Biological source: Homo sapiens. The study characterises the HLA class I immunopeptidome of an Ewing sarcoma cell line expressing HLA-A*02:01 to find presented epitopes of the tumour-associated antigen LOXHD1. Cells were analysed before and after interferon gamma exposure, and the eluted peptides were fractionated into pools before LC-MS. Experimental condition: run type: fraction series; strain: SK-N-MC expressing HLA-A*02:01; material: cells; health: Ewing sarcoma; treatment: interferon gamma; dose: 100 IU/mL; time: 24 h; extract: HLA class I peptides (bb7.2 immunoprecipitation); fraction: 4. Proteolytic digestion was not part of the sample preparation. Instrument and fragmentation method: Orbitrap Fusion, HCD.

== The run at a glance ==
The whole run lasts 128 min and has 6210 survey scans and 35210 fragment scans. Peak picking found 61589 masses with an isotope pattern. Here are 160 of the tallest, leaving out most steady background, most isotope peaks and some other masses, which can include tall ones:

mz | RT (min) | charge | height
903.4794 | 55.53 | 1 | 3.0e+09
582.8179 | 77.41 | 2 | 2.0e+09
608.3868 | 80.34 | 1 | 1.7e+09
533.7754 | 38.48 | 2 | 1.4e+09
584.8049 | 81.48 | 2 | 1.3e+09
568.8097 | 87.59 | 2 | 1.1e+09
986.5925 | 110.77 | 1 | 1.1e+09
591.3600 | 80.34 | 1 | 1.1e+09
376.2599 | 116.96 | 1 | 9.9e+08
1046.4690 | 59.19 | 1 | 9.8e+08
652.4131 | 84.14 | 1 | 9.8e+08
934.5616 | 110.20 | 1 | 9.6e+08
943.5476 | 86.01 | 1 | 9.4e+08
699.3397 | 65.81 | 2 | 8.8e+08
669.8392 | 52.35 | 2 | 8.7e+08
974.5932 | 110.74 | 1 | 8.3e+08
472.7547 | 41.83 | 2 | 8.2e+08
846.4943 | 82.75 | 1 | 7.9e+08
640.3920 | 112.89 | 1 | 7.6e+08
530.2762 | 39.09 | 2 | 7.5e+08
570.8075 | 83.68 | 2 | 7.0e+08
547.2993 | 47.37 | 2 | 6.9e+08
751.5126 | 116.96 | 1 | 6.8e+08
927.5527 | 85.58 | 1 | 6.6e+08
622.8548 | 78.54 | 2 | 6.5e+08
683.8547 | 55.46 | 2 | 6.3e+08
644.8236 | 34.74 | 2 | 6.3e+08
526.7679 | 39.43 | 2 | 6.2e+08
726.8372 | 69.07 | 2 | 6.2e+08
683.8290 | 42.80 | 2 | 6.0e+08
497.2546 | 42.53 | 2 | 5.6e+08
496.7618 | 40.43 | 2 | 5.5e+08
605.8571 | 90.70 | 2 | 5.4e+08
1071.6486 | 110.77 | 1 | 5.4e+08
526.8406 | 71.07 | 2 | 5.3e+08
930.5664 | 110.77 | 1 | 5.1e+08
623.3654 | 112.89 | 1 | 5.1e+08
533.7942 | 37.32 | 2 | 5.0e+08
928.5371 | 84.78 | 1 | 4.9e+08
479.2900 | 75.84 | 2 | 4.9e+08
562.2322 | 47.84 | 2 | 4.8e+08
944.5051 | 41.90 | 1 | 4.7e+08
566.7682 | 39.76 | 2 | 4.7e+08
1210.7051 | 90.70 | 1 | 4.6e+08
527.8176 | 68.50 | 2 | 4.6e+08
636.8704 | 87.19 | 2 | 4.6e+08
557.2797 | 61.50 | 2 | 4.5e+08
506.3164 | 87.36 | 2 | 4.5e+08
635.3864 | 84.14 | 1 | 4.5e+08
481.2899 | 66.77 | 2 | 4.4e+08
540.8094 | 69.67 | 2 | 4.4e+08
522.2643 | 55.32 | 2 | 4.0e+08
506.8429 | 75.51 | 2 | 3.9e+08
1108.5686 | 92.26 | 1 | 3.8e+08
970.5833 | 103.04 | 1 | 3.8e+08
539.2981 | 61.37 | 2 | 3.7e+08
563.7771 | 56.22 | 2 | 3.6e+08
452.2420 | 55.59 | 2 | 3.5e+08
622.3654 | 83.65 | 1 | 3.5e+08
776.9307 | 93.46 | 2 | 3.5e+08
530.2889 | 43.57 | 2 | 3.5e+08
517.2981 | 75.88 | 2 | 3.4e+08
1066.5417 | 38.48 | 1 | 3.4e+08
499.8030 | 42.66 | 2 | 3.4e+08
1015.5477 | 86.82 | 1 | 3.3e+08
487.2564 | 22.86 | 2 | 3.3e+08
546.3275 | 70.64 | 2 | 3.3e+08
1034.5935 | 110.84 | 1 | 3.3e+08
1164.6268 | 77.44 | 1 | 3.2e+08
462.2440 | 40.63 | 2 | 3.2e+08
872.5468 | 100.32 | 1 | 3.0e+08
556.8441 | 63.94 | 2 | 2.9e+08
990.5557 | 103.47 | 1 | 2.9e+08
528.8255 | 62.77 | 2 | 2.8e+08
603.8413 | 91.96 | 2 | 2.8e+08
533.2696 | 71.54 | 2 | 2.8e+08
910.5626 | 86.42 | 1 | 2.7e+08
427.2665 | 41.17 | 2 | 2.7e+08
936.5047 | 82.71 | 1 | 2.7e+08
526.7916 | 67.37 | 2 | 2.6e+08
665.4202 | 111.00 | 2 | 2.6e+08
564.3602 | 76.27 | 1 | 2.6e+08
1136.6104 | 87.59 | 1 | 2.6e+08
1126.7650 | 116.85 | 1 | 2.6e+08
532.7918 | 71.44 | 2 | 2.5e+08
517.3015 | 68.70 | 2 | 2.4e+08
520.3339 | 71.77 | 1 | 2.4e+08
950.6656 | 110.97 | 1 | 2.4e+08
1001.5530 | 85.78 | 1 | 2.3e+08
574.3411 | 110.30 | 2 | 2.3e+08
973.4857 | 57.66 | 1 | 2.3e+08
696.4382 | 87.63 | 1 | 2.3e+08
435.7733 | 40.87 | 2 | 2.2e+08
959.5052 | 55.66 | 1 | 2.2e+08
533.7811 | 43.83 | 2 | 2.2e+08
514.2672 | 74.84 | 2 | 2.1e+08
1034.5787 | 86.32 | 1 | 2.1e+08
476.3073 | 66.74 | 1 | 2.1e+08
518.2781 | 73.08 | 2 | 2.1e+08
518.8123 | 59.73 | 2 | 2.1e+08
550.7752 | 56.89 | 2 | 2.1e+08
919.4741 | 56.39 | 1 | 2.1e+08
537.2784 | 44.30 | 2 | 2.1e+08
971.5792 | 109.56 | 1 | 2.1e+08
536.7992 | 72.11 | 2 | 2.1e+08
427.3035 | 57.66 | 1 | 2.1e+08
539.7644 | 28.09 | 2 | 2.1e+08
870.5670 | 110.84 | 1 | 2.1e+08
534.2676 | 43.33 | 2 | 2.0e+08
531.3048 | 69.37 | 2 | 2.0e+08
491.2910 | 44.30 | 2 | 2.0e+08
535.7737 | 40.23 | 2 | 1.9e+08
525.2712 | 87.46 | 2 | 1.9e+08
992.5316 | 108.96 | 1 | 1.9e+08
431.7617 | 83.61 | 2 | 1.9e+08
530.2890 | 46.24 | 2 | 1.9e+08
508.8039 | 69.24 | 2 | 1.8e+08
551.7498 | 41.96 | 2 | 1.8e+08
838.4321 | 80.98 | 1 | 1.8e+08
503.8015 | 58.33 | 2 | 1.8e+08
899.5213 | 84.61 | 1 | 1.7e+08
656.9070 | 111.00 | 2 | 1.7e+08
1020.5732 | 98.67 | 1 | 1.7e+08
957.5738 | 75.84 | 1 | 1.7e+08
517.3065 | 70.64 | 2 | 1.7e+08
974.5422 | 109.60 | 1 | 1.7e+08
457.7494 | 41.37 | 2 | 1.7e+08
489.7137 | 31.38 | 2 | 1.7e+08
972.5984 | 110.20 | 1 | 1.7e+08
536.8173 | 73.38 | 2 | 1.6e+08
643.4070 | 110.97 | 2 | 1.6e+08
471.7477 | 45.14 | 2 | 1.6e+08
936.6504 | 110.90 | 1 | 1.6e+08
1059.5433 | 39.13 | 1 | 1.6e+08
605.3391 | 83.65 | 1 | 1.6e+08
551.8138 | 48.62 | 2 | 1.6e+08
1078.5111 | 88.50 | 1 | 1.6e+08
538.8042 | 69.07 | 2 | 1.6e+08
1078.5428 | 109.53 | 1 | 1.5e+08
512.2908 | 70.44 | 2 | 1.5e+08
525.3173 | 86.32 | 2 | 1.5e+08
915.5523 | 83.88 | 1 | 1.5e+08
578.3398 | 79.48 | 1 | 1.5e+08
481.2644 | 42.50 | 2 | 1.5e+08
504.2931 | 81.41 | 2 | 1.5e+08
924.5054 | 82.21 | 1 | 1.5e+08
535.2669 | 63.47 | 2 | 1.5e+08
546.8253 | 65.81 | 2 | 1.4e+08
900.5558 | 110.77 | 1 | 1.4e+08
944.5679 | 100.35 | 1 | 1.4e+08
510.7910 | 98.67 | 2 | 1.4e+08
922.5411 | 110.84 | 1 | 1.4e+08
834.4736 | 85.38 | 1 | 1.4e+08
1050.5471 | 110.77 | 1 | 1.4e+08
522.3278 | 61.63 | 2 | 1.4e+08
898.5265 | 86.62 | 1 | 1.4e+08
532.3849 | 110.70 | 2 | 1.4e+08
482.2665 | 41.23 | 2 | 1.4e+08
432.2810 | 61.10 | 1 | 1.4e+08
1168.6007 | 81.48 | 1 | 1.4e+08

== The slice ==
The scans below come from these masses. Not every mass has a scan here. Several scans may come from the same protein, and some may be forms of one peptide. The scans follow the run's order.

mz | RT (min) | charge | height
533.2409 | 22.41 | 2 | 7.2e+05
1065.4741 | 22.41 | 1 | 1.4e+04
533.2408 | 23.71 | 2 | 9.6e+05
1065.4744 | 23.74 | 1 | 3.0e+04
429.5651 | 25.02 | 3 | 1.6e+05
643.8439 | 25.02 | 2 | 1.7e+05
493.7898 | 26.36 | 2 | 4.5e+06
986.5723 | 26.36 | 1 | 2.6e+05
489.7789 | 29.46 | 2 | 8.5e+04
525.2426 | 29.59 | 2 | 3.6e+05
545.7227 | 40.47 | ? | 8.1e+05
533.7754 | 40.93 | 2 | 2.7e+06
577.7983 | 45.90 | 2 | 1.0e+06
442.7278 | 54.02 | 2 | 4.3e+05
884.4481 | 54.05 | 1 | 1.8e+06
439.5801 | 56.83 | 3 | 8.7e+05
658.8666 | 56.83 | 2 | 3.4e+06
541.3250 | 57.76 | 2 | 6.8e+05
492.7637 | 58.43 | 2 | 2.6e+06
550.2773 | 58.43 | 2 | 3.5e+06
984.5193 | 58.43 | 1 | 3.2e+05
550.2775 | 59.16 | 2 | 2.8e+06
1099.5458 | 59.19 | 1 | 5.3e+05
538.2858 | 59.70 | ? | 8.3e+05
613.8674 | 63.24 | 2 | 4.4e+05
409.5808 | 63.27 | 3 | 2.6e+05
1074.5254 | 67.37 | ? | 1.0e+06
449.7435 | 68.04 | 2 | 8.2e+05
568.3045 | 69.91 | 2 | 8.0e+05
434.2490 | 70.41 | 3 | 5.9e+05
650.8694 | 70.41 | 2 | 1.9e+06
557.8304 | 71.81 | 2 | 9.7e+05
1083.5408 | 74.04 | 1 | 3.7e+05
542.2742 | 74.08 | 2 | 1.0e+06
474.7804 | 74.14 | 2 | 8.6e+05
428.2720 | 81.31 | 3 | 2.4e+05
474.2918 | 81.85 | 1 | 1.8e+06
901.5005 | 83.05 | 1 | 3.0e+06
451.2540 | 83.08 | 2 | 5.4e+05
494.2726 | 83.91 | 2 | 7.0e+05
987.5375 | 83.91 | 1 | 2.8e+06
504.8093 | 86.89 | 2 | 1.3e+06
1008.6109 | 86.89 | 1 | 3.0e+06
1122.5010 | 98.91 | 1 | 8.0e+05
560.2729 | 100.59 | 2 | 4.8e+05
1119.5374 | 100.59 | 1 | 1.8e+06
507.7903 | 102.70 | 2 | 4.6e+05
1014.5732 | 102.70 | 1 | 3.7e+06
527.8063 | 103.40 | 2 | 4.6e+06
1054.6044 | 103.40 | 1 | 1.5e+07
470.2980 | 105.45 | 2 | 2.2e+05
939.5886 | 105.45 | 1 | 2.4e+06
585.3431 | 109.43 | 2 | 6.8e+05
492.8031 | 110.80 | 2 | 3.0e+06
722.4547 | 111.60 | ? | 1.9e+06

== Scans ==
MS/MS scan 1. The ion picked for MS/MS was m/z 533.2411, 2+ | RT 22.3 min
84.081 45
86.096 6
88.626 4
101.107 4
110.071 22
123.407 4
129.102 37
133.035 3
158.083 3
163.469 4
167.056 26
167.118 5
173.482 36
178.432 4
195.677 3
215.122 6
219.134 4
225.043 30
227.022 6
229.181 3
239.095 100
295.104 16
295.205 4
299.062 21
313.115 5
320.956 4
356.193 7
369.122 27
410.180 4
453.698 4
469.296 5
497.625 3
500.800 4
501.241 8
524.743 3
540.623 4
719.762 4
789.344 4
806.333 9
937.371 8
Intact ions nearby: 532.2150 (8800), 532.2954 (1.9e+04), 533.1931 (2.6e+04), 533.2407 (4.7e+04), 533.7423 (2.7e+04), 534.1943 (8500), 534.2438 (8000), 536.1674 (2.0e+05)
Fragment annotation:
- 219.134: y2+
- 356.193: y3+
- 806.333: y7+
- 937.371: y8+
- 101.107: a1+
- 501.241: prec-CH4SO++
- 84.081: immonium K-NH3
- 86.096: immonium L/I
- 110.071: immonium H
Matches: {"KMSSEM(ox)HSL": "90%"}

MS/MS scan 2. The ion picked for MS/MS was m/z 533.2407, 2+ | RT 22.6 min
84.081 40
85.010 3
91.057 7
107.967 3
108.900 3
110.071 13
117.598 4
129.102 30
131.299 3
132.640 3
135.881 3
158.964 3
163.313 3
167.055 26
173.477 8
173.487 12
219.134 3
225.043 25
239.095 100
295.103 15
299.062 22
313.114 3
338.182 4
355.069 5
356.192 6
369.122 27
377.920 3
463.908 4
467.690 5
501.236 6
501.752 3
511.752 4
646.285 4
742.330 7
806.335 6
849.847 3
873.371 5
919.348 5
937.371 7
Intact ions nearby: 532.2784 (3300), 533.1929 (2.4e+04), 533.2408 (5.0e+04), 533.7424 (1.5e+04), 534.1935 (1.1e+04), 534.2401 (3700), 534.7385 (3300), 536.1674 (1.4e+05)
Same precursor as scan 1 and at about the same time. The peaks in common include that scan's y2+, y3+, y7+ and y8+.
Fragment annotation:
- 219.134: y2+
- 356.192: y3+
- 806.335: y7+
- 937.371: y8+
- 467.690: b8++
- 338.182: y3-H2O+
- 873.371: y8-CH4SO+
- 646.285: b6-CH4SO+
- 501.236: prec-CH4SO++
- 84.081: immonium K-NH3
- 110.071: immonium H
Matches: {"KMSSEM(ox)HSL": "90%"}

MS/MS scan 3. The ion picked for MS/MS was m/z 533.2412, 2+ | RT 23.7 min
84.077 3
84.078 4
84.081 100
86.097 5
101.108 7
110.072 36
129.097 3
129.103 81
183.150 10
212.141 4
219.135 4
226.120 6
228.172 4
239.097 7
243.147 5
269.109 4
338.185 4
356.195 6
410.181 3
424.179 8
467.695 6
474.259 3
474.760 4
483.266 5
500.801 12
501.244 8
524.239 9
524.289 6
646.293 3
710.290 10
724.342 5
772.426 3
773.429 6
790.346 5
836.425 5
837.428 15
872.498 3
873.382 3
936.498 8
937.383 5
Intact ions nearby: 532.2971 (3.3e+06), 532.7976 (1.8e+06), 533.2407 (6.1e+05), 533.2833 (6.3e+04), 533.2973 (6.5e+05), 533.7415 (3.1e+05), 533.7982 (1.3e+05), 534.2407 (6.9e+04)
The same precursor as scan 1. A modification may sit on another residue here, which would move the fragments between the two sites. Shared peaks include scan 1's y2+, y3+ and y8+.
Fragment annotation:
- 219.135: y2+
- 356.195: y3+
- 790.346: y7+
- 937.383: y8+
- 710.290: b6+
- 424.179: b7++
- 467.695: b8++
- 338.185: y3-H2O+
- 873.382: y8-CH4SO+
- 212.141: b2-CH4SO+
- 646.293: b6-CH4SO+
- 101.108: a1+
- 501.244: prec-CH4SO++
- 524.239: prec-H2O++
- 84.081: immonium K-NH3
- 86.097: immonium L/I
- 110.072: immonium H
Matches: {"KM(ox)SSEMHSL": "95%"}

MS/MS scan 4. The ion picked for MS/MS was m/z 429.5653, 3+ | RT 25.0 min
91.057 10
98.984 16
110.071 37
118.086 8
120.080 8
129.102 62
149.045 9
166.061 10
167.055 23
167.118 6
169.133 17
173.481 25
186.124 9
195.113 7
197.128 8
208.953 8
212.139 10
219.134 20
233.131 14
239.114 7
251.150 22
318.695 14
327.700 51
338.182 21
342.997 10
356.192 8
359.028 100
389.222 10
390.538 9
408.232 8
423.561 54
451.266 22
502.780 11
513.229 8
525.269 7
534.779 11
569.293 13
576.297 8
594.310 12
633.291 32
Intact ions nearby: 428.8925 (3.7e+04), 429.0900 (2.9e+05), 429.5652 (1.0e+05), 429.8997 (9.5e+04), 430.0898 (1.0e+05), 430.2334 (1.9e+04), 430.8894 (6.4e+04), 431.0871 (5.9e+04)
Fragment annotation:
- 118.086: y1+
- 219.134: y2+
- 356.192: y3+
- 327.700: y6++
- 389.222: b3+
- 195.113: b3++
- 633.291: b5+
- 534.779: b9++
- 338.182: y3-H2O+
- 451.266: y4-H2O+
- 318.695: y6-H2O++
- 212.139: b2-CH4SO+
- 569.293: b5-CH4SO+
- 576.297: b10-H2O++
- 408.232: prec-CH4SO+++
- 423.561: prec-H2O+++
- 186.124: int GK
- 239.114: int HT
- 251.150: int IH
- 110.071: immonium H
Matches: {"KM(ox)IEDGKIHTV": "99%"}

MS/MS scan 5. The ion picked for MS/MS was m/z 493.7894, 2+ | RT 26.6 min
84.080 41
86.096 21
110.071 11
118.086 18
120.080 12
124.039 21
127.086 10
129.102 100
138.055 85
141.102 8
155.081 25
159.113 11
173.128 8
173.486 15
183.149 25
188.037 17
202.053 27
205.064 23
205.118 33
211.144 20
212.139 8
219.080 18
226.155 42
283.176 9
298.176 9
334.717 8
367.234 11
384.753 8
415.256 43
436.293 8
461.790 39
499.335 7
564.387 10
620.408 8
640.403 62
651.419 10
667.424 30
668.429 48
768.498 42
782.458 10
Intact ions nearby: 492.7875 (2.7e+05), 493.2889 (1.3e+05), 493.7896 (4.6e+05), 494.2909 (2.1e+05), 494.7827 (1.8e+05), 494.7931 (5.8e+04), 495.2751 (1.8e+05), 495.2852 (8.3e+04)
Fragment annotation:
- 118.086: y1+
- 205.118: y2+
- 415.256: y4+
- 640.403: y6+
- 768.498: y7+
- 384.753: y7++
- 219.080: b2+
- 782.458: b7+
- 155.081: b2-CH4SO+
- 283.176: b3-CH4SO+
- 461.790: prec-CH4SO++
- 298.176: int PLS
- 436.293: int PKPL
- 84.080: immonium K-NH3
- 86.096: immonium L/I
Matches: {"AM(ox)KPKPLSV": "99%"}

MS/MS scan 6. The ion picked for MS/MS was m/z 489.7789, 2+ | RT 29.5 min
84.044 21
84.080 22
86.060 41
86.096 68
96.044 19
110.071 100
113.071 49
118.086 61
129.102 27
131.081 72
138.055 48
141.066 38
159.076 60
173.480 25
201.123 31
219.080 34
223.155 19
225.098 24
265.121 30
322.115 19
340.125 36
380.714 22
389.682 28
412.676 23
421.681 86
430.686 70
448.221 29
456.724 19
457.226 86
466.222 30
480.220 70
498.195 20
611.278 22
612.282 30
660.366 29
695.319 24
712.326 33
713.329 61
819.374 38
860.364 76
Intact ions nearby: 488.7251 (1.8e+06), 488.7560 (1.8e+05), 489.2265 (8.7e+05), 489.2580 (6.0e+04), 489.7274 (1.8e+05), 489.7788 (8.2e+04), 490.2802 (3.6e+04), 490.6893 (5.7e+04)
Fragment annotation: nothing assigned
Matches: not identified

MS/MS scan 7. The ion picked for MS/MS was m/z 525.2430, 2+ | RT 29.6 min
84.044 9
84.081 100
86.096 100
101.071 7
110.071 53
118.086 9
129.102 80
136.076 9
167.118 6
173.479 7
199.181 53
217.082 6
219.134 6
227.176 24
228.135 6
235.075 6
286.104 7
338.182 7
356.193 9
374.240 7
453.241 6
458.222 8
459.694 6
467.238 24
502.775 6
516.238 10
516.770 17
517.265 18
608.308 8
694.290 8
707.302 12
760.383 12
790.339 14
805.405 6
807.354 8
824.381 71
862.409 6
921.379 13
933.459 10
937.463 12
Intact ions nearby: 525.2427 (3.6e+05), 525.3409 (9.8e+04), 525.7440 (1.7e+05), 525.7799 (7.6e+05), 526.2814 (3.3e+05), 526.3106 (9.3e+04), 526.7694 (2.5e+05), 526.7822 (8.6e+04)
Against scan 2, the neutral mass is about 16.00 Da lighter. Recurring here: scan 2's y2+ and y3+. Shifted by that mass, divided by the ion's charge: scan 2's b8++ to 459.694, y7+ to 790.339, y8+ to 921.379.
Fragment annotation:
- 219.134: y2+
- 356.193: y3+
- 790.339: y7+
- 921.379: y8+
- 694.290: b6+
- 459.694: b8++
- 338.182: y3-H2O+
- 516.238: prec-H2O++
- 84.044: immonium E-H2O
- 84.081: immonium K-NH3
- 86.096: immonium L/I
- 110.071: immonium H
Matches: {"KMSSEMHSL": "99%"}
Looks chimeric with: ILSESM(ox)KQV (2+), giving y1+ 118.086, b2+ 227.176, y3+ 374.240, y5+ 608.308, y7+ 824.381, y8+ 937.463

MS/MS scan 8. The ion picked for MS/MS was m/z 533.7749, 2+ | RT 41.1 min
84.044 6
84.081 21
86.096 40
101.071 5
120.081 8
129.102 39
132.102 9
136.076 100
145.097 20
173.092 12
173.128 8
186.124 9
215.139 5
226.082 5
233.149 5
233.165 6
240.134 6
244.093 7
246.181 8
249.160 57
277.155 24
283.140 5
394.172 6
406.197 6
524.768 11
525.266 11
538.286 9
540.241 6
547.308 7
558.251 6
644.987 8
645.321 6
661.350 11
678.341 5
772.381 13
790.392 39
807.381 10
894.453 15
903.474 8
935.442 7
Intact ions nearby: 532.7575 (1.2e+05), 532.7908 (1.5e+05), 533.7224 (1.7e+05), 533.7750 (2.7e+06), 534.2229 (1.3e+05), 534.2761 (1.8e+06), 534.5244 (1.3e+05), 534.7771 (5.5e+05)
Fragment annotation:
- 132.102: y1+
- 233.149: y2+
- 547.308: y5+
- 661.350: y6+
- 790.392: y7+
- 903.474: y8+
- 277.155: b2+
- 406.197: b3+
- 935.442: b8+
- 215.139: y2-H2O+
- 772.381: y7-H2O+
- 249.160: a2+
- 524.768: prec-H2O++
- 525.266: prec-NH3++
- 186.124: int GK
- 226.082: int EN-H2O
- 244.093: int EN
- 84.044: immonium E-H2O
- 84.081: immonium K-NH3
- 86.096: immonium L/I
- 136.076: immonium Y
Matches: {"YLENGKETL": "90%"}

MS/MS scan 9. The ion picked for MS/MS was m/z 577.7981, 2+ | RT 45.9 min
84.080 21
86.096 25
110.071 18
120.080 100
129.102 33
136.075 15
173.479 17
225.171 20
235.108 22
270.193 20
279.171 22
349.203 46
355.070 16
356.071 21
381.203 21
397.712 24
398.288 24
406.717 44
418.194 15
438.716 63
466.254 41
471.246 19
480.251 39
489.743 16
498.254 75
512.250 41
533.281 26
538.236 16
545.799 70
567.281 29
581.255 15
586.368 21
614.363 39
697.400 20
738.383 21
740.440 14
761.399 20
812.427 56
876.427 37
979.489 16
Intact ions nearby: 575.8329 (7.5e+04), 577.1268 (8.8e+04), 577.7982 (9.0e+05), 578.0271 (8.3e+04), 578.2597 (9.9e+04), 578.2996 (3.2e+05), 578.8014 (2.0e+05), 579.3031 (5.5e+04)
Fragment annotation:
- 279.171: y2+
- 270.193: b2+
- 398.288: b3+
- 614.363: b5+
- 761.399: b6+
- 381.203: b6++
- 876.427: b7+
- 438.716: b7++
- 512.250: b8++
- 697.400: b6-CH4SO+
- 812.427: b7-CH4SO+
- 586.368: a5+
- 545.799: prec-CH4SO++
- 84.080: immonium K-NH3
- 86.096: immonium L/I
- 120.080: immonium F
Matches: {"RLKSEM(ox)DFL": "99%"}
Looks chimeric with: KVFAEYPGSSA (2+), giving y5+ 418.194, y6+ 581.255, b6+ 738.383, b9+ 979.489

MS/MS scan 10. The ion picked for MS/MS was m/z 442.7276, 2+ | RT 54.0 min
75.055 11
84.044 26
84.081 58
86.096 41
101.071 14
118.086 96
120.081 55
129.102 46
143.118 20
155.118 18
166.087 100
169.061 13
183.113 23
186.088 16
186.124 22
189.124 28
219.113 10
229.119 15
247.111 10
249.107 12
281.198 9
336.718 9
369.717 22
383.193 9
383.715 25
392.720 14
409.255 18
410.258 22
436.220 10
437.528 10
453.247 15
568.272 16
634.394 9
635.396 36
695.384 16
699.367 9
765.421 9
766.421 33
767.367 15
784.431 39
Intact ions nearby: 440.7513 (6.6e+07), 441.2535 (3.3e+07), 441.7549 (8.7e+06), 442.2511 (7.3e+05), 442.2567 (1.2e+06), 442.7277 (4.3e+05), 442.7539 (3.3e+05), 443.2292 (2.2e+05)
Fragment annotation:
- 118.086: y1+
- 699.367: y7+
- 186.088: b2+
- 453.247: b5+
- 568.272: b6+
- 767.367: b8+
- 229.119: y2-NH3+
- 169.061: b2-NH3+
- 436.220: b5-NH3+
- 383.193: int GPLD
- 84.044: immonium Q-NH3
- 86.096: immonium L/I
- 101.071: immonium Q
Matches: {"GQGPLDAQV": "99%"}

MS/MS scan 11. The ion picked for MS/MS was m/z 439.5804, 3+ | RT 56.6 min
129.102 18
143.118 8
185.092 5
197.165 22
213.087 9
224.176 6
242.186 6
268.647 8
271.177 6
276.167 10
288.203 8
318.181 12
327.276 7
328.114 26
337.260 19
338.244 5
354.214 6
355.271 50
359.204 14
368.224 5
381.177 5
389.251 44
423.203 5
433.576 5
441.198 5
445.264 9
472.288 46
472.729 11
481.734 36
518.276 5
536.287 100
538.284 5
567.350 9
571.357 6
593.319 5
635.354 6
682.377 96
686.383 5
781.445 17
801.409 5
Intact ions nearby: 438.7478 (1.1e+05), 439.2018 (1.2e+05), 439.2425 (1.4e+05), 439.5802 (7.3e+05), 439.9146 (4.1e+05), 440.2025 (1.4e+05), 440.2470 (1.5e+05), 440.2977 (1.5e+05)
Fragment annotation:
- 288.203: y2+
- 389.251: y3+
- 536.287: y4+
- 268.647: y4++
- 635.354: y5+
- 318.181: y5++
- 481.734: y8++
- 242.186: b2+
- 355.271: b3+
- 567.350: b5+
- 682.377: b6+
- 781.445: b7+
- 593.319: b10++
- 271.177: y2-NH3+
- 472.288: y4-CH4SO+
- 518.276: y4-H2O+
- 571.357: y5-CH4SO+
- 686.383: y6-CH4SO+
- 801.409: y7-CH4SO+
- 472.729: y8-H2O++
- 224.176: b2-H2O+
- 337.260: b3-H2O+
- 338.244: b3-NH3+
- 327.276: a3+
- 433.576: prec-H2O+++
- 185.092: int PD-CO
- 213.087: int PD
- 328.114: int PDD
- 441.198: int IPDD
Matches: {"KLIPDDVM(ox)TRL": "99%"}

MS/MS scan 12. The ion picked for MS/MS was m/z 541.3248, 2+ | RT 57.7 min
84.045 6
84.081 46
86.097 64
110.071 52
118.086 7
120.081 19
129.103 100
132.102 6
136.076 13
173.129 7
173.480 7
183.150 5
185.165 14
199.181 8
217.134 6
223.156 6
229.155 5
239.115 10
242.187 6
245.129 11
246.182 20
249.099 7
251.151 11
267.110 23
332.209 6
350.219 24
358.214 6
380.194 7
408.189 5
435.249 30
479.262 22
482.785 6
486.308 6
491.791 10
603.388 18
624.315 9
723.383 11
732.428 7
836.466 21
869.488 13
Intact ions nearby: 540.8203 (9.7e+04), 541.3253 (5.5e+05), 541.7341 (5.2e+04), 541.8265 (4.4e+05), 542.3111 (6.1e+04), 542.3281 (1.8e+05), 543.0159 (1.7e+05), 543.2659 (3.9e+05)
Fragment annotation:
- 118.086: y1+
- 246.182: y2+
- 603.388: y5+
- 732.428: y6+
- 869.488: y7+
- 435.249: y7++
- 491.791: y8++
- 350.219: b3+
- 479.262: b4+
- 723.383: b6+
- 836.466: b7+
- 482.785: b8++
- 229.155: y2-NH3+
- 332.209: b3-H2O+
- 185.165: a2+
- 217.134: int PF-CO
- 223.156: int LH-CO
- 239.115: int HE-CO
- 242.187: int LK
- 245.129: int PF
- 249.099: int HE-H2O
- 251.151: int LH
- 267.110: int HE
- 358.214: int PFL
- 380.194: int LHE
- 486.308: int PFLK
- 84.045: immonium E-H2O
- 84.081: immonium K-NH3
- 86.097: immonium L/I
- 110.071: immonium H
- 120.081: immonium F
Matches: {"VLHEPFLKV": "99%"}

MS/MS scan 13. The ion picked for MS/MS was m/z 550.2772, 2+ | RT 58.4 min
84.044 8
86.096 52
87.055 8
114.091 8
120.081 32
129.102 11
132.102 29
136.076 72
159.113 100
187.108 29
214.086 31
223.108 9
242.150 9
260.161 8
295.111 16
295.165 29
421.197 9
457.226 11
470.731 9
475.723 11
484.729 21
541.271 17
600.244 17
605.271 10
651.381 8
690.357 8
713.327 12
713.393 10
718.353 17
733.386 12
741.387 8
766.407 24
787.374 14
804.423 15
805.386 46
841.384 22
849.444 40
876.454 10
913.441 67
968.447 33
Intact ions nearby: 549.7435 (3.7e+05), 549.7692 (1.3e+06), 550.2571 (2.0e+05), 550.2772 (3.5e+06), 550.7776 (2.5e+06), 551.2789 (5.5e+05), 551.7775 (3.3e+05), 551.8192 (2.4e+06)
Fragment annotation:
- 132.102: y1+
- 295.165: y2+
- 651.381: y5+
- 766.407: y6+
- 913.441: y7+
- 457.226: y7++
- 187.108: b2+
- 605.271: b5+
- 718.353: b6+
- 805.386: b7+
- 968.447: b8+
- 484.729: b8++
- 114.091: y1-H2O+
- 849.444: y7-CH4SO+
- 741.387: b7-CH4SO+
- 787.374: b7-H2O+
- 475.723: b8-H2O++
- 159.113: a2+
- 690.357: a6+
- 541.271: prec-H2O++
- 86.096: immonium L/I
- 136.076: immonium Y
Matches: {"SVM(ox)DRLSYL": "99%"}

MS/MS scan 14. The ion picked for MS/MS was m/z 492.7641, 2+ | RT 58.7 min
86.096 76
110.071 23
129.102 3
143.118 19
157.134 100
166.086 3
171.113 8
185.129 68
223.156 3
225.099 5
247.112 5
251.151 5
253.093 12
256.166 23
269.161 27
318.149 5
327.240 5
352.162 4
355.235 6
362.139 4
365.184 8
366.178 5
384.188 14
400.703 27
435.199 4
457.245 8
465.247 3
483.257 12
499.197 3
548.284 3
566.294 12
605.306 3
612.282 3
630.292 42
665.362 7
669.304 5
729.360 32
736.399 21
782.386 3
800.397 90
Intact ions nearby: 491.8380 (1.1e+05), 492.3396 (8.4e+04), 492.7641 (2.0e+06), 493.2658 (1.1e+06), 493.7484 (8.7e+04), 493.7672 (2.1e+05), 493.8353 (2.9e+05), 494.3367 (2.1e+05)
Fragment annotation:
- 269.161: y2+
- 384.188: y3+
- 483.257: y4+
- 630.292: y5+
- 729.360: y6+
- 365.184: y6++
- 800.397: y7+
- 400.703: y7++
- 457.245: y8++
- 185.129: b2+
- 256.166: b3+
- 355.235: b4+
- 251.151: y2-H2O+
- 366.178: y3-H2O+
- 465.247: y4-H2O+
- 566.294: y5-CH4SO+
- 612.282: y5-H2O+
- 665.362: y6-CH4SO+
- 736.399: y7-CH4SO+
- 782.386: y7-H2O+
- 157.134: a2+
- 327.240: a4+
- 143.118: int AV-CO
- 171.113: int AV
- 225.099: int DH-CO
- 247.112: int VM(ox)
- 253.093: int DH
- 318.149: int AVM(ox)
- 352.162: int VDH
- 362.139: int M(ox)VD
- 499.197: int M(ox)VDH
- 86.096: immonium L/I
- 110.071: immonium H
Matches: {"ALAVM(ox)VDHL": "99%"}

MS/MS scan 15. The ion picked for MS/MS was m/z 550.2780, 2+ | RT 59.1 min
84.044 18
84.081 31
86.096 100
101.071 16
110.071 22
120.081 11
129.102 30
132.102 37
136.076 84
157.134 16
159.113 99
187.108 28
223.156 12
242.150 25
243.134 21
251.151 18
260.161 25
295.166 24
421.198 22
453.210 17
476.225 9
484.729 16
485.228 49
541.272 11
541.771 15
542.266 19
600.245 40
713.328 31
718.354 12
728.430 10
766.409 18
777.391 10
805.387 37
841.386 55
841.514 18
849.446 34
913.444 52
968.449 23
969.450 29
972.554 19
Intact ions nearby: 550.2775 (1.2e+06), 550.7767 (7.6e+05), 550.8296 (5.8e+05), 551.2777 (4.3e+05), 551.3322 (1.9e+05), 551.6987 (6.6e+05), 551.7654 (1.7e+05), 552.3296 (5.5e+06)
The same precursor as scan 13. Recurring here: scan 13's b6+, b7+, b8+, b8++, y1+, y2+, y6+ and y7+.
Fragment annotation:
- 132.102: y1+
- 295.166: y2+
- 766.409: y6+
- 913.444: y7+
- 187.108: b2+
- 718.354: b6+
- 805.387: b7+
- 968.449: b8+
- 484.729: b8++
- 849.446: y7-CH4SO+
- 159.113: a2+
- 777.391: a7+
- 541.272: prec-H2O++
- 86.096: immonium L/I
- 136.076: immonium Y
Matches: {"SVM(ox)DRLSYL": "99%"}
Looks chimeric with: HLSDM(ox)LQQL (2+), giving b2+ 251.151, y2+ 260.161, b4+ 453.210, b5+ 600.245, b6+ 713.328, b7+ 841.386, b8+ 969.450

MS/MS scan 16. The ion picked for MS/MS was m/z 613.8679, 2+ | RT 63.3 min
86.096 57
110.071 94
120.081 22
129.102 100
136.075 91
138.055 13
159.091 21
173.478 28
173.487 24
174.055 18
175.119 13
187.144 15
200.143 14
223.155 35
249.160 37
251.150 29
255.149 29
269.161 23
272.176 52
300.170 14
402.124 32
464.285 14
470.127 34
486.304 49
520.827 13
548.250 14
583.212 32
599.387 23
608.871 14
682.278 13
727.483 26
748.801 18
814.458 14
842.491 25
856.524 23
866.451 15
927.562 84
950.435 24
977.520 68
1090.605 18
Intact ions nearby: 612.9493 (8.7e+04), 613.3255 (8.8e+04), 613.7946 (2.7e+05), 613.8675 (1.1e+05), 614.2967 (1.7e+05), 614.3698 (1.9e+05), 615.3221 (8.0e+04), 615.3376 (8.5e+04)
Fragment annotation:
- 175.119: y1+
- 486.304: y4+
- 599.387: y5+
- 727.483: y6+
- 856.524: y7+
- 927.562: y8+
- 464.285: y8++
- 520.827: y9++
- 300.170: b2+
- 272.176: a2+
- 86.096: immonium L/I
- 159.091: immonium W
Matches: {"WLAEKLPTLR": "99%"}

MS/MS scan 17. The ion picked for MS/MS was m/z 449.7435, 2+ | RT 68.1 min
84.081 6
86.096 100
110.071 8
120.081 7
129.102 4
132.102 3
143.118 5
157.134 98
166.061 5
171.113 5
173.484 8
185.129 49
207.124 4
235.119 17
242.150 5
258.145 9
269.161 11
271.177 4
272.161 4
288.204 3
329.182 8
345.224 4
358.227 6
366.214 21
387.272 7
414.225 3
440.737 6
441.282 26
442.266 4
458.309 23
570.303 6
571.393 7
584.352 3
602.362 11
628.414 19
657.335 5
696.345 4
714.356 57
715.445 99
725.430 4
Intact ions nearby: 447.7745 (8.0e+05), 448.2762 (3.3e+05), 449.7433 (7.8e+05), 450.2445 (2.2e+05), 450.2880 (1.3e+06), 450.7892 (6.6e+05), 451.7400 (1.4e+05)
Fragment annotation:
- 132.102: y1+
- 269.161: y2+
- 366.214: y3+
- 570.303: y5+
- 657.335: y6+
- 714.356: y7+
- 414.225: y8++
- 185.129: b2+
- 242.150: b3+
- 329.182: b4+
- 696.345: y7-H2O+
- 157.134: a2+
- 440.737: prec-H2O++
- 143.118: int LG-CO
- 171.113: int LG
- 207.124: int PH-CO
- 235.119: int PH
- 258.145: int LGS
- 86.096: immonium L/I
- 110.071: immonium H
- 120.081: immonium F
Matches: {"ALGSGFPHL": "99%"}
Looks chimeric with: ALSGLAVRL (2+), giving b3+ 272.161, y2+ 288.204, y3+ 387.272, b5+ 442.266, y4+ 458.309, y5+ 571.393, y6+ 628.414, y7+ 715.445

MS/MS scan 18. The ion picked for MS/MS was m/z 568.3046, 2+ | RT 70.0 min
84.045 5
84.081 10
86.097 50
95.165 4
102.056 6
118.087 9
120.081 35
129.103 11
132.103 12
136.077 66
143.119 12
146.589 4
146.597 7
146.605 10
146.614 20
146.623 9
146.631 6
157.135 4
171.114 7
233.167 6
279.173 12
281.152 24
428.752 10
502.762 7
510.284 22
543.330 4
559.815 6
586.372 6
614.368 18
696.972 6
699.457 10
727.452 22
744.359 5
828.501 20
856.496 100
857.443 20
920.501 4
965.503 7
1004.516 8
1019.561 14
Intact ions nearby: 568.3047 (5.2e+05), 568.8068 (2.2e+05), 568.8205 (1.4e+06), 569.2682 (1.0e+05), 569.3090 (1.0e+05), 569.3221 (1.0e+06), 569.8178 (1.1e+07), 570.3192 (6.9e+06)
Fragment annotation:
- 132.103: y1+
- 279.173: y2+
- 965.503: y8+
- 171.114: b2+
- 744.359: b7+
- 857.443: b8+
- 1004.516: b9+
- 502.762: b9++
- 143.119: a2+
- 84.045: immonium E-H2O
- 84.081: immonium K-NH3
- 86.097: immonium L/I
- 102.056: immonium E
- 120.081: immonium F
Matches: {"GLSDNKEIFL": "85%"}
Looks chimeric with: RTIATALEYV (2+), giving y1+ 118.087, y2+ 281.152, b5+ 543.330, b6+ 614.368, b7+ 727.452, b8+ 856.496, b9+ 1019.561

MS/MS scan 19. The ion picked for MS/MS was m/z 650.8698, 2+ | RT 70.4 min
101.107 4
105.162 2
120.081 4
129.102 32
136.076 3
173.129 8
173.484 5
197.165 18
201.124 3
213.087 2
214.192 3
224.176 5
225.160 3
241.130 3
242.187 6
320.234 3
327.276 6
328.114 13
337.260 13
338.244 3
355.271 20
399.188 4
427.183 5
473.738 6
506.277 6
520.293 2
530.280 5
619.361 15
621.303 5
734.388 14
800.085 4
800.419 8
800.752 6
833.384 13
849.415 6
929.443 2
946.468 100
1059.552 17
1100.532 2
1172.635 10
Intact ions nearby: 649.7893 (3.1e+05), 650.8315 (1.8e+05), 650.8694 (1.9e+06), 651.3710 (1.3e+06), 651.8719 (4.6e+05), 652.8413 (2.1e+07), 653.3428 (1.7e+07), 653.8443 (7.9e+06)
Compared with scan 11, this peptide measures about 15.99 Da lighter. The peaks in common include scan 11's b2+ and b3+. Shifted by that mass, divided by the ion's charge: scan 11's y4+ to 520.293, y5+ to 619.361, y8++ to 473.738.
Fragment annotation:
- 520.293: y4+
- 619.361: y5+
- 734.388: y6+
- 849.415: y7+
- 946.468: y8+
- 473.738: y8++
- 1059.552: y9+
- 530.280: y9++
- 1172.635: y10+
- 242.187: b2+
- 355.271: b3+
- 929.443: y8-NH3+
- 224.176: b2-H2O+
- 225.160: b2-NH3+
- 337.260: b3-H2O+
- 338.244: b3-NH3+
- 101.107: a1+
- 214.192: a2+
- 327.276: a3+
- 213.087: int PD
- 328.114: int PDD
- 427.183: int PDDV
Matches: {"KLIPDDVMTRL": "99%"}

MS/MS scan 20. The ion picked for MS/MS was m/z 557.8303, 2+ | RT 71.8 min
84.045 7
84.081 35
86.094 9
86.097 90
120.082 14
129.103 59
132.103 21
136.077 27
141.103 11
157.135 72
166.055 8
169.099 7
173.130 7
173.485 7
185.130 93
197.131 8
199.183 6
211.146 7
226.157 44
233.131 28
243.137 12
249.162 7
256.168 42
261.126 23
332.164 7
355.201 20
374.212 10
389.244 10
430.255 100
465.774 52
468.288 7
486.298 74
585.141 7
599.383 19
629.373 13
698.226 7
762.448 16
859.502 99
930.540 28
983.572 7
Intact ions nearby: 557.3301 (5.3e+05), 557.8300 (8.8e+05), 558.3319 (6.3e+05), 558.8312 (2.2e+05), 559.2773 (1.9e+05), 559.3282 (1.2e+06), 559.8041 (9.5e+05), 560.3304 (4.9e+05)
Fragment annotation:
- 132.103: y1+
- 389.244: y3+
- 486.298: y4+
- 599.383: y5+
- 762.448: y6+
- 859.502: y7+
- 430.255: y7++
- 930.540: y8+
- 465.774: y8++
- 185.130: b2+
- 256.168: b3+
- 629.373: b6+
- 983.572: b9+
- 243.137: y2-H2O+
- 468.288: y4-H2O+
- 157.135: a2+
- 141.103: int AP-CO
- 169.099: int AP
- 211.146: int LP
- 226.157: int PK
- 233.131: int PY-CO
- 261.126: int PY
- 332.164: int APY
- 355.201: int PKE
- 374.212: int PYL
- 84.045: immonium E-H2O
- 84.081: immonium K-NH3
- 86.097: immonium L/I
- 136.077: immonium Y
Matches: {"ALAPYLPKEI": "99%"}

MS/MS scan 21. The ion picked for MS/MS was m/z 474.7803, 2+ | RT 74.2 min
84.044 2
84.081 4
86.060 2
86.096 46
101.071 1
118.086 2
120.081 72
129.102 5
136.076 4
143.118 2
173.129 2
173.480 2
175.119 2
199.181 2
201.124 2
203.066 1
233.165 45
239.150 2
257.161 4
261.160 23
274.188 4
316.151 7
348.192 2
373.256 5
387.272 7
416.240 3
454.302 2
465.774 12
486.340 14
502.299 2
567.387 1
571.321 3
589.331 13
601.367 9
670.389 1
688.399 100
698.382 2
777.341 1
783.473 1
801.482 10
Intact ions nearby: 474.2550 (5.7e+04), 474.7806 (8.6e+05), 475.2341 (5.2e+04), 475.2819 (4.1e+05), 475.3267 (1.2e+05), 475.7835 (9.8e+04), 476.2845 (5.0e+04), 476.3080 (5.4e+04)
Fragment annotation:
- 118.086: y1+
- 274.188: y2+
- 373.256: y3+
- 486.340: y4+
- 601.367: y5+
- 688.399: y6+
- 801.482: y7+
- 261.160: b2+
- 348.192: b3+
- 416.240: b7++
- 257.161: y2-NH3+
- 670.389: y6-H2O+
- 783.473: y7-H2O+
- 233.165: a2+
- 465.774: prec-H2O++
- 173.129: int LS-CO
- 201.124: int LS
- 203.066: int SD
- 316.151: int LSD
- 86.096: immonium L/I
- 120.081: immonium F
Matches: {"FLSDIVRV": "99%"}

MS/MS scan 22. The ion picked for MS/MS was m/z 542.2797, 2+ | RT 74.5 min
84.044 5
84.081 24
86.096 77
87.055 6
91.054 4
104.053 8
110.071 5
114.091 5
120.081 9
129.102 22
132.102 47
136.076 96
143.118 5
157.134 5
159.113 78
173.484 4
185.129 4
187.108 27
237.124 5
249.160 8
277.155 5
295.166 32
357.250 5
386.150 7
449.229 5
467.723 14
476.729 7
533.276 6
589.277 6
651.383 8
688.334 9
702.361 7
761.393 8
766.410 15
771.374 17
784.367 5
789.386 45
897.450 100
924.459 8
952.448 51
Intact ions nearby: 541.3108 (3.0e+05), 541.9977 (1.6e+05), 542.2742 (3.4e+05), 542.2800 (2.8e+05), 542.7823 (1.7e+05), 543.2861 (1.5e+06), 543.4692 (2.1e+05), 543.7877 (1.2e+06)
Relative to scan 13, this peptide measures about 15.99 Da lighter. Recurring here: that scan's b2+, y1+, y2+, y5+ and y6+. Moved by the same mass, divided by the ion's charge: that scan's b5+ to 589.277, b6+ to 702.361, b7+ to 789.386, b8+ to 952.448, b8++ to 476.729.
Fragment annotation:
- 132.102: y1+
- 295.166: y2+
- 651.383: y5+
- 766.410: y6+
- 897.450: y7+
- 449.229: y7++
- 187.108: b2+
- 589.277: b5+
- 702.361: b6+
- 789.386: b7+
- 952.448: b8+
- 476.729: b8++
- 114.091: y1-H2O+
- 277.155: y2-H2O+
- 467.723: b8-H2O++
- 159.113: a2+
- 761.393: a7+
- 924.459: a8+
- 533.276: prec-H2O++
- 86.096: immonium L/I
- 104.053: immonium M
- 136.076: immonium Y
Matches: {"SVMDRLSYL": "99%"}

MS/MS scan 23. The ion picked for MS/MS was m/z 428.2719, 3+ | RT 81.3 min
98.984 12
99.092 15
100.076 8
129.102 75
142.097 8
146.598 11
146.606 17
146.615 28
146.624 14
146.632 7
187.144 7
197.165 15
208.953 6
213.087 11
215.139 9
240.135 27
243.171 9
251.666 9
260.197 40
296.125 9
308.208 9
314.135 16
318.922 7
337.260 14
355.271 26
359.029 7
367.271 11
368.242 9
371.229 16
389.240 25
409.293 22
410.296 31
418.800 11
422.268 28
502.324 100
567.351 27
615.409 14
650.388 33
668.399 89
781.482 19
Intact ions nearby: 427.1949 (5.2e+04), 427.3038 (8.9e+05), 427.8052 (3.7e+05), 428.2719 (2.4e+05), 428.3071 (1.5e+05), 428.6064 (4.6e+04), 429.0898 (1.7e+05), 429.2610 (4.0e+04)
Fragment annotation:
- 260.197: y2+
- 389.240: y3+
- 502.324: y4+
- 251.666: y4++
- 615.409: y5+
- 308.208: y5++
- 355.271: b3+
- 567.351: b5+
- 668.399: b6+
- 781.482: b7+
- 243.171: y2-NH3+
- 371.229: y3-H2O+
- 337.260: b3-H2O+
- 650.388: b6-H2O+
- 422.268: prec-H2O+++
- 187.144: int TI-CO
- 213.087: int PD
- 215.139: int TI
- 296.125: int PDT-H2O
- 314.135: int PDT
Matches: {"KLLPDTILEKL": "99%"}

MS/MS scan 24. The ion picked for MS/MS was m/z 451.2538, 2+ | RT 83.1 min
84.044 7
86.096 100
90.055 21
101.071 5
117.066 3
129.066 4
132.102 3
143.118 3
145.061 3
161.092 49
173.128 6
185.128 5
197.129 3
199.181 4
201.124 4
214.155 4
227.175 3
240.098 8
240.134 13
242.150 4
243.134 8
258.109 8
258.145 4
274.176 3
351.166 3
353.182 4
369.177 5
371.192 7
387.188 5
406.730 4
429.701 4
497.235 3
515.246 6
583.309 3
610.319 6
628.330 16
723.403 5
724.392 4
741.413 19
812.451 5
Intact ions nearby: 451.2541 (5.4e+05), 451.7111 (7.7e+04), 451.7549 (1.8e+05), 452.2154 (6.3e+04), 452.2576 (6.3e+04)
Fragment annotation:
- 90.055: y1+
- 161.092: y2+
- 274.176: y3+
- 145.061: b2+
- 258.145: b3+
- 387.188: b4+
- 515.246: b5+
- 628.330: b6+
- 741.413: b7+
- 812.451: b8+
- 240.134: b3-H2O+
- 369.177: b4-H2O+
- 497.235: b5-H2O+
- 610.319: b6-H2O+
- 723.403: b7-H2O+
- 724.392: b7-NH3+
- 117.066: a2+
- 173.128: int SL-CO
- 185.128: int IA
- 199.181: int LI-CO
- 201.124: int SL
- 214.155: int QL-CO
- 227.175: int LI
- 240.098: int EQ-H2O
- 242.150: int QL
- 243.134: int LE
- 258.109: int EQ
- 353.182: int LEQ-H2O
- 371.192: int LEQ
- 84.044: immonium E-H2O
- 86.096: immonium L/I
- 101.071: immonium Q
Matches: {"GSLEQLIAA": "99%"}

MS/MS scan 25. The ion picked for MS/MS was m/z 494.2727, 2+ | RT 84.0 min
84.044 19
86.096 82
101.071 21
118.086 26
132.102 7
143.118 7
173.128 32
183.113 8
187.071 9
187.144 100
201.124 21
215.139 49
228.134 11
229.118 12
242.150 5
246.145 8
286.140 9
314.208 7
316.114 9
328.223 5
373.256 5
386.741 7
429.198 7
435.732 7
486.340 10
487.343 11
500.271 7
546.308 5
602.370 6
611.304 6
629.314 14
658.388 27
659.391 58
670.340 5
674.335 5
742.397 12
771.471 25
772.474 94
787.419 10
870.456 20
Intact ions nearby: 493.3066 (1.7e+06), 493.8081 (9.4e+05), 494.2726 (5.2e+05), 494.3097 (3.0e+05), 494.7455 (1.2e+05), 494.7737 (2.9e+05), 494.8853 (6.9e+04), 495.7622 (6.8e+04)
Fragment annotation:
- 118.086: y1+
- 246.145: y2+
- 674.335: y6+
- 787.419: y7+
- 201.124: b2+
- 314.208: b3+
- 500.271: b5+
- 629.314: b6+
- 742.397: b7+
- 870.456: b8+
- 228.134: y2-H2O+
- 229.118: y2-NH3+
- 183.113: b2-H2O+
- 611.304: b6-H2O+
- 173.128: a2+
- 316.114: int GEE
- 429.198: int IGEE
- 84.044: immonium E-H2O
- 86.096: immonium L/I
- 101.071: immonium Q
Matches: {"SLIGEELQV": "99%"}
Looks chimeric with: TLLGDVVRL (2+), giving y1+ 132.102, b2+ 215.139, b3+ 328.223, y4+ 486.340, y6+ 658.388, y7+ 771.471

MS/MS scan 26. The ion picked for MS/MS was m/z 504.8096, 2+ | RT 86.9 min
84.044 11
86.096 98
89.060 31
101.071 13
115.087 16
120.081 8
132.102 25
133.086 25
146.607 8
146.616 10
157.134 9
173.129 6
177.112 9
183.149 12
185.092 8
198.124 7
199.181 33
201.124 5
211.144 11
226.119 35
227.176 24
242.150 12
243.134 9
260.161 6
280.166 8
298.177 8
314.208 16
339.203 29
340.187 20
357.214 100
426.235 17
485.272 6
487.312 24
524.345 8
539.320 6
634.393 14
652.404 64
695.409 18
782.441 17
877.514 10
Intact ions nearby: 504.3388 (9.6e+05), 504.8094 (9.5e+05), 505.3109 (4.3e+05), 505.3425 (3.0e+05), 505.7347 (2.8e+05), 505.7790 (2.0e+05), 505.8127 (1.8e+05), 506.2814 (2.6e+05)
Fragment annotation:
- 132.102: y1+
- 260.161: y2+
- 357.214: y3+
- 485.272: y4+
- 695.409: y6+
- 782.441: y7+
- 227.176: b2+
- 314.208: b3+
- 524.345: b5+
- 652.404: b6+
- 877.514: b8+
- 242.150: y2-H2O+
- 243.134: y2-NH3+
- 339.203: y3-H2O+
- 340.187: y3-NH3+
- 634.393: b6-H2O+
- 199.181: a2+
- 173.129: int LS-CO
- 183.149: int PL-CO
- 185.092: int SP
- 198.124: int QP-CO
- 201.124: int LS
- 211.144: int PL
- 226.119: int QP
- 280.166: int LSP-H2O
- 298.177: int LSP
- 426.235: int SPLQ
- 84.044: immonium Q-NH3
- 86.096: immonium L/I
- 101.071: immonium Q
Matches: {"LLSPLQPQL": "99%"}

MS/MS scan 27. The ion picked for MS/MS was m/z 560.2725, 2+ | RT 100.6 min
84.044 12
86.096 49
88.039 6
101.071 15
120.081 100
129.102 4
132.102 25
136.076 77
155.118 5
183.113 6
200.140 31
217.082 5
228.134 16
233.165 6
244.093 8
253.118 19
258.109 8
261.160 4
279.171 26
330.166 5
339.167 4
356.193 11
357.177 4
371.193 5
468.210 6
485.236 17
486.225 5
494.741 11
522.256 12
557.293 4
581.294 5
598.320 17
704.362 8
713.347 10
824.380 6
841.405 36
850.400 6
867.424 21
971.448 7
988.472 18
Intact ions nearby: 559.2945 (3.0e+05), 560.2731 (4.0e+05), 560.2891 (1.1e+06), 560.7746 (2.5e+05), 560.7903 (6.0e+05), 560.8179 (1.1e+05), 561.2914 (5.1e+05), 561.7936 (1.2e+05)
Fragment annotation:
- 253.118: y2+
- 228.134: b2+
- 557.293: b5+
- 704.362: b6+
- 867.424: b7+
- 850.400: b7-NH3+
- 200.140: a2+
- 217.082: int SE
- 233.165: int LF-CO
- 261.160: int LF
- 330.166: int ISE
- 84.044: immonium E-H2O
- 86.096: immonium L/I
- 120.081: immonium F
- 136.076: immonium Y
Matches: {"NISELFYYA": "98%"}
Looks chimeric with: NLQELDQFL (2+), giving y1+ 132.102, y2+ 279.171, b3+ 356.193, b4+ 485.236, y4+ 522.256, b5+ 598.320, b6+ 713.347, b7+ 841.405, b8+ 988.472

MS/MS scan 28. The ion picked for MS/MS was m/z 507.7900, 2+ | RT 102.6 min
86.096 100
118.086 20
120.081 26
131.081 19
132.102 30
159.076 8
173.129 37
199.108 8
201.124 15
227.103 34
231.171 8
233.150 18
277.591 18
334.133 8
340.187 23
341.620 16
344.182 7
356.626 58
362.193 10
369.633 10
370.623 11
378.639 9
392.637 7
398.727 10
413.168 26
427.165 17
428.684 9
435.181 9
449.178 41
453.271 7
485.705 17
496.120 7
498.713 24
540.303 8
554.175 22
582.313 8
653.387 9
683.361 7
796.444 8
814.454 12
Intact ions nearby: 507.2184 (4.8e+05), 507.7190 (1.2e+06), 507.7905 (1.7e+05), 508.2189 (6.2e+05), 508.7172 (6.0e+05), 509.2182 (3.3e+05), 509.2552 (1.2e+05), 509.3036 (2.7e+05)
Fragment annotation:
- 132.102: y1+
- 233.150: y2+
- 362.193: y3+
- 814.454: y7+
- 201.124: b2+
- 540.303: b5+
- 653.387: b6+
- 344.182: y3-H2O+
- 796.444: y7-H2O+
- 173.129: a2+
- 340.187: int LPE
- 453.271: int LPEI
- 582.313: int PEIIE
- 683.361: int PEIIET
- 86.096: immonium L/I
Matches: {"SLPEIIETL": "99%"}

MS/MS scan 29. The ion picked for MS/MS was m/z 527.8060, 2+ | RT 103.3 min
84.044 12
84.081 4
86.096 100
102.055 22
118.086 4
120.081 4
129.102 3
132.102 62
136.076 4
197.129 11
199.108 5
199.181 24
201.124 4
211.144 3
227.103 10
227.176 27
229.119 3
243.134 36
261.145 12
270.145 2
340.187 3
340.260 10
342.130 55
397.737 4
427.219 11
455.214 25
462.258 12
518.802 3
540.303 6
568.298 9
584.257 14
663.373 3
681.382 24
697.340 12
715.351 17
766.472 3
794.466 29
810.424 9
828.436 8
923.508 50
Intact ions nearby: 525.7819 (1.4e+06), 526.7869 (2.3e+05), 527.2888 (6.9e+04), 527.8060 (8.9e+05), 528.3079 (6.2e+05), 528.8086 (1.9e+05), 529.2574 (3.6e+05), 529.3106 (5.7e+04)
Fragment annotation:
- 132.102: y1+
- 261.145: y2+
- 715.351: y6+
- 828.436: y7+
- 227.176: b2+
- 340.260: b3+
- 681.382: b6+
- 794.466: b7+
- 923.508: b8+
- 243.134: y2-H2O+
- 697.340: y6-H2O+
- 810.424: y7-H2O+
- 663.373: b6-H2O+
- 199.181: a2+
- 766.472: a7+
- 518.802: prec-H2O++
- 199.108: int PE-CO
- 201.124: int DI-CO
- 211.144: int LP
- 227.103: int PE
- 229.119: int DI
- 340.187: int LPE
- 342.130: int PED
- 455.214: int LPED
- 584.257: int PEDIE
- 84.044: immonium E-H2O
- 86.096: immonium L/I
- 102.055: immonium E
Matches: {"IILPEDIEL": "99%"}

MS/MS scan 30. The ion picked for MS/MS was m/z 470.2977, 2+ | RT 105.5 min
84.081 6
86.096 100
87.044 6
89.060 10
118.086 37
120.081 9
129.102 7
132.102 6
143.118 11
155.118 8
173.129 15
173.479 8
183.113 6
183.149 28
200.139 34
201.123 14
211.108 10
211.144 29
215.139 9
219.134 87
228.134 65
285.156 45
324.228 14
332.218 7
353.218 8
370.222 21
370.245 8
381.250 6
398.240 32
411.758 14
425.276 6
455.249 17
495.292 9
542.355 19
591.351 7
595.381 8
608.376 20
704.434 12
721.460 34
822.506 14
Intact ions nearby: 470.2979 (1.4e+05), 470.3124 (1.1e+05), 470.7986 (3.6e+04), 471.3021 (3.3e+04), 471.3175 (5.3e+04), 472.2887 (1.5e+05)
Fragment annotation:
- 118.086: y1+
- 219.134: y2+
- 332.218: y3+
- 542.355: y5+
- 228.134: b2+
- 285.156: b3+
- 398.240: b4+
- 495.292: b5+
- 608.376: b6+
- 721.460: b7+
- 822.506: b8+
- 201.123: y2-H2O+
- 211.108: b2-NH3+
- 591.351: b6-NH3+
- 704.434: b7-NH3+
- 200.139: a2+
- 370.245: a4+
- 183.149: int IP-CO
- 211.144: int IP
- 215.139: int IT
- 324.228: int IPI
- 381.250: int LGIP
- 425.276: int PIIT
- 86.096: immonium L/I
Matches: {"NLGIPIITV": "99%"}

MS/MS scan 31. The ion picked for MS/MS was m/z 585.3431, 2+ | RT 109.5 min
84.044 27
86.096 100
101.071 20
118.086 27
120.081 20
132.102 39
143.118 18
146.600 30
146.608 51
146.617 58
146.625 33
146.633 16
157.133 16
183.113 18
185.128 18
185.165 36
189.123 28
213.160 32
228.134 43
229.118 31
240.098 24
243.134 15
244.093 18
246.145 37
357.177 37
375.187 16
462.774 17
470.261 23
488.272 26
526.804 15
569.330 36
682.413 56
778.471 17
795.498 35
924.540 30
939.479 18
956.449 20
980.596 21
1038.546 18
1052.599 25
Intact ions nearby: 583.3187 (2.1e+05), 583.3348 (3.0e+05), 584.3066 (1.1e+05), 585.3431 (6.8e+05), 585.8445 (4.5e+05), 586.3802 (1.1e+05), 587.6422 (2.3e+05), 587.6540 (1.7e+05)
Fragment annotation:
- 118.086: y1+
- 246.145: y2+
- 375.187: y3+
- 488.272: y4+
- 213.160: b2+
- 569.330: b5+
- 682.413: b6+
- 795.498: b7+
- 924.540: b8+
- 1052.599: b9+
- 228.134: y2-H2O+
- 229.118: y2-NH3+
- 357.177: y3-H2O+
- 470.261: y4-H2O+
- 778.471: b7-NH3+
- 185.165: a2+
- 243.134: int EI
- 244.093: int NE
- 84.044: immonium E-H2O
- 86.096: immonium L/I
- 101.071: immonium Q
Matches: {"VLLNEILEQV": "99%"}

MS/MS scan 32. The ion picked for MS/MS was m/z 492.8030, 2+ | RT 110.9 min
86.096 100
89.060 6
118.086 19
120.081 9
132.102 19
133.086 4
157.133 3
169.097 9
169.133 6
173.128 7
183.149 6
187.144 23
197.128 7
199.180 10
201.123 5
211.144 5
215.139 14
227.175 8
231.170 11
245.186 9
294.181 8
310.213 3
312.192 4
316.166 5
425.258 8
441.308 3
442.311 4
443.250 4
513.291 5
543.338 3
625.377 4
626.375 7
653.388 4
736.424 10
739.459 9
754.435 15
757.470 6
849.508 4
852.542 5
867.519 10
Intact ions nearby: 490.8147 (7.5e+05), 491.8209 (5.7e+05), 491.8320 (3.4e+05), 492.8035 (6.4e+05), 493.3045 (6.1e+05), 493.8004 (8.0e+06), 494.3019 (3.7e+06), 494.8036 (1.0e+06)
Fragment annotation:
- 118.086: y1+
- 231.170: y2+
- 215.139: b2+
- 443.250: b4+
- 653.388: b6+
- 754.435: b7+
- 867.519: b8+
- 197.128: b2-H2O+
- 310.213: b3-H2O+
- 736.424: b7-H2O+
- 849.508: b8-H2O+
- 187.144: a2+
- 183.149: int PL-CO
- 199.180: int IL-CO
- 211.144: int PL
- 227.175: int IL
- 294.181: int PLT-H2O
- 312.192: int PLT
- 86.096: immonium L/I
Matches: {"TILDPLTLV": "99%"}

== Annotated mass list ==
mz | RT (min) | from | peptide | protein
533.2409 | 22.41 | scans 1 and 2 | KMSSEM(ox)HSL | OBI1
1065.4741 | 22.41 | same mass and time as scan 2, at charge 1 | KMSSEM(ox)HSL | OBI1
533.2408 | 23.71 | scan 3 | KM(ox)SSEMHSL | OBI1
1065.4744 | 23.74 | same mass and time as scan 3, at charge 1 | KM(ox)SSEMHSL | OBI1
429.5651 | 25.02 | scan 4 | KM(ox)IEDGKIHTV | RBM47
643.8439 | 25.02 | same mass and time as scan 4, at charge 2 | KM(ox)IEDGKIHTV | RBM47
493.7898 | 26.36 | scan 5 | AM(ox)KPKPLSV | BIRC6
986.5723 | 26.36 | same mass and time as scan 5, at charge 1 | AM(ox)KPKPLSV | BIRC6
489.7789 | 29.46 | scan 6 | unlabelled | -
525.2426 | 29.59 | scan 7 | KMSSEMHSL | OBI1
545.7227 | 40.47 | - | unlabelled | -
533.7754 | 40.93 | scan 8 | YLENGKETL | HLA-C (or a close relative)
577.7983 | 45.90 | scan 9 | RLKSEM(ox)DFL | RELCH
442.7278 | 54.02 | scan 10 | GQGPLDAQV | BIRC6
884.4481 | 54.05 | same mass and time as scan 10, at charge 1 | GQGPLDAQV | BIRC6
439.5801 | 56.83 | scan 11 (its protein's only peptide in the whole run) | KLIPDDVM(ox)TRL | AK3 (rests on one peptide)
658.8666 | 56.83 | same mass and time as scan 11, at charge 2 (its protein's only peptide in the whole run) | KLIPDDVM(ox)TRL | AK3 (rests on one peptide)
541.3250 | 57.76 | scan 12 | VLHEPFLKV | ERCC1
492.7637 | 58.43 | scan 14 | ALAVM(ox)VDHL | CKAP5
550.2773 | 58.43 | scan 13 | SVM(ox)DRLSYL | BIRC6
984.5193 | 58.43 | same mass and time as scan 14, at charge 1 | ALAVM(ox)VDHL | CKAP5
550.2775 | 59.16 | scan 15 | SVM(ox)DRLSYL | BIRC6
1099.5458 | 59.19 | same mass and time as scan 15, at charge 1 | SVM(ox)DRLSYL | BIRC6
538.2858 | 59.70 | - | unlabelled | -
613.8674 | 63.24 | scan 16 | WLAEKLPTLR | CKAP5
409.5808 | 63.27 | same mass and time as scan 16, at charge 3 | WLAEKLPTLR | CKAP5
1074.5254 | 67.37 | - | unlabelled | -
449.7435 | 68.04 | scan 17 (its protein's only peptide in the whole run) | ALGSGFPHL | LRRC58 (rests on one peptide)
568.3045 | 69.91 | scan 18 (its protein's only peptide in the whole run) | GLSDNKEIFL | SERPINI1 (rests on one peptide)
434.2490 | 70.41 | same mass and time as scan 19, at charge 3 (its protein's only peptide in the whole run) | KLIPDDVMTRL | AK3 (rests on one peptide)
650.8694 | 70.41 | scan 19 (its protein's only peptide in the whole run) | KLIPDDVMTRL | AK3 (rests on one peptide)
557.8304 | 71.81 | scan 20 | ALAPYLPKEI | RELCH
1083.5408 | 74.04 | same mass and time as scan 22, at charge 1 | SVMDRLSYL | BIRC6
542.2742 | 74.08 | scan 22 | SVMDRLSYL | BIRC6
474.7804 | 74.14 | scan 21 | FLSDIVRV | BIRC6
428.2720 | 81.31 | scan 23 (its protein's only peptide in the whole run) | KLLPDTILEKL | NOL7 (rests on one peptide)
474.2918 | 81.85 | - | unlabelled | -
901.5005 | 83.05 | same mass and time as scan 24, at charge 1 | GSLEQLIAA | ERCC1
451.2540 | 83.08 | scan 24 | GSLEQLIAA | ERCC1
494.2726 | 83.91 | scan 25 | SLIGEELQV | RAF1
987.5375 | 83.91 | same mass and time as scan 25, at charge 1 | SLIGEELQV | RAF1
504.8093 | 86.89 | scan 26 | LLSPLQPQL | BIRC6
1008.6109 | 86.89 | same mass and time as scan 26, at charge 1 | LLSPLQPQL | BIRC6
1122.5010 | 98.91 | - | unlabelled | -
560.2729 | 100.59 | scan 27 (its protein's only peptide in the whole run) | NISELFYYA | RHOT1 (or a close relative) (rests on one peptide)
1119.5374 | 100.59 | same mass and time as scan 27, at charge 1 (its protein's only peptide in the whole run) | NISELFYYA | RHOT1 (or a close relative) (rests on one peptide)
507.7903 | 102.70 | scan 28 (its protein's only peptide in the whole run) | SLPEIIETL | ZMYM1 (rests on one peptide)
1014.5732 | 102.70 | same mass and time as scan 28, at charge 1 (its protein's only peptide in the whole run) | SLPEIIETL | ZMYM1 (rests on one peptide)
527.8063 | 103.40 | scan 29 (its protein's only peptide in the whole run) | IILPEDIEL | NAF1 (rests on one peptide)
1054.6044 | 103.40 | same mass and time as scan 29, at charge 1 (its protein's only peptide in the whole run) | IILPEDIEL | NAF1 (rests on one peptide)
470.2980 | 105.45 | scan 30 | NLGIPIITV | CKAP5
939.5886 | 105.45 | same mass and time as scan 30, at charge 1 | NLGIPIITV | CKAP5
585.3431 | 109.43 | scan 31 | VLLNEILEQV | NCAPG
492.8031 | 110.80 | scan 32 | TILDPLTLV | OBI1
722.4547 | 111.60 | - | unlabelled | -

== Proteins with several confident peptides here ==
- Scans 1, 2, 3, 7 and 32: 2 peptides of ORC ubiquitin ligase 1 (OBI1, Q5W0B1). These scans cover residues 126-134 and 674-682 of its 726 residues.
- Scans 5, 10, 13, 15, 21, 22 and 26: 5 peptides of Dual E2 ubiquitin-conjugating enzyme/E3 ubiquitin-protein ligase BIRC6 (BIRC6, Q9NR09). These scans cover residues 254-262, 1384-1391, 2145-2153, 2829-2837 and 4512-4520 of its 4857 residues.
- Scans 9 and 20: 2 peptides of RAB11-binding protein RELCH (RELCH, Q9P260). These scans cover residues 382-390 and 626-635 of its 1216 residues.
- Scans 12 and 24: 2 peptides of DNA excision repair protein ERCC-1 (ERCC1, P07992). These scans cover residues 258-266 and 288-296 of its 297 residues.
- Scans 14, 16 and 30: 3 peptides of Cytoskeleton-associated protein 5 (CKAP5, Q14008). These scans cover residues 941-949, 1001-1010 and 1223-1231 of its 2032 residues.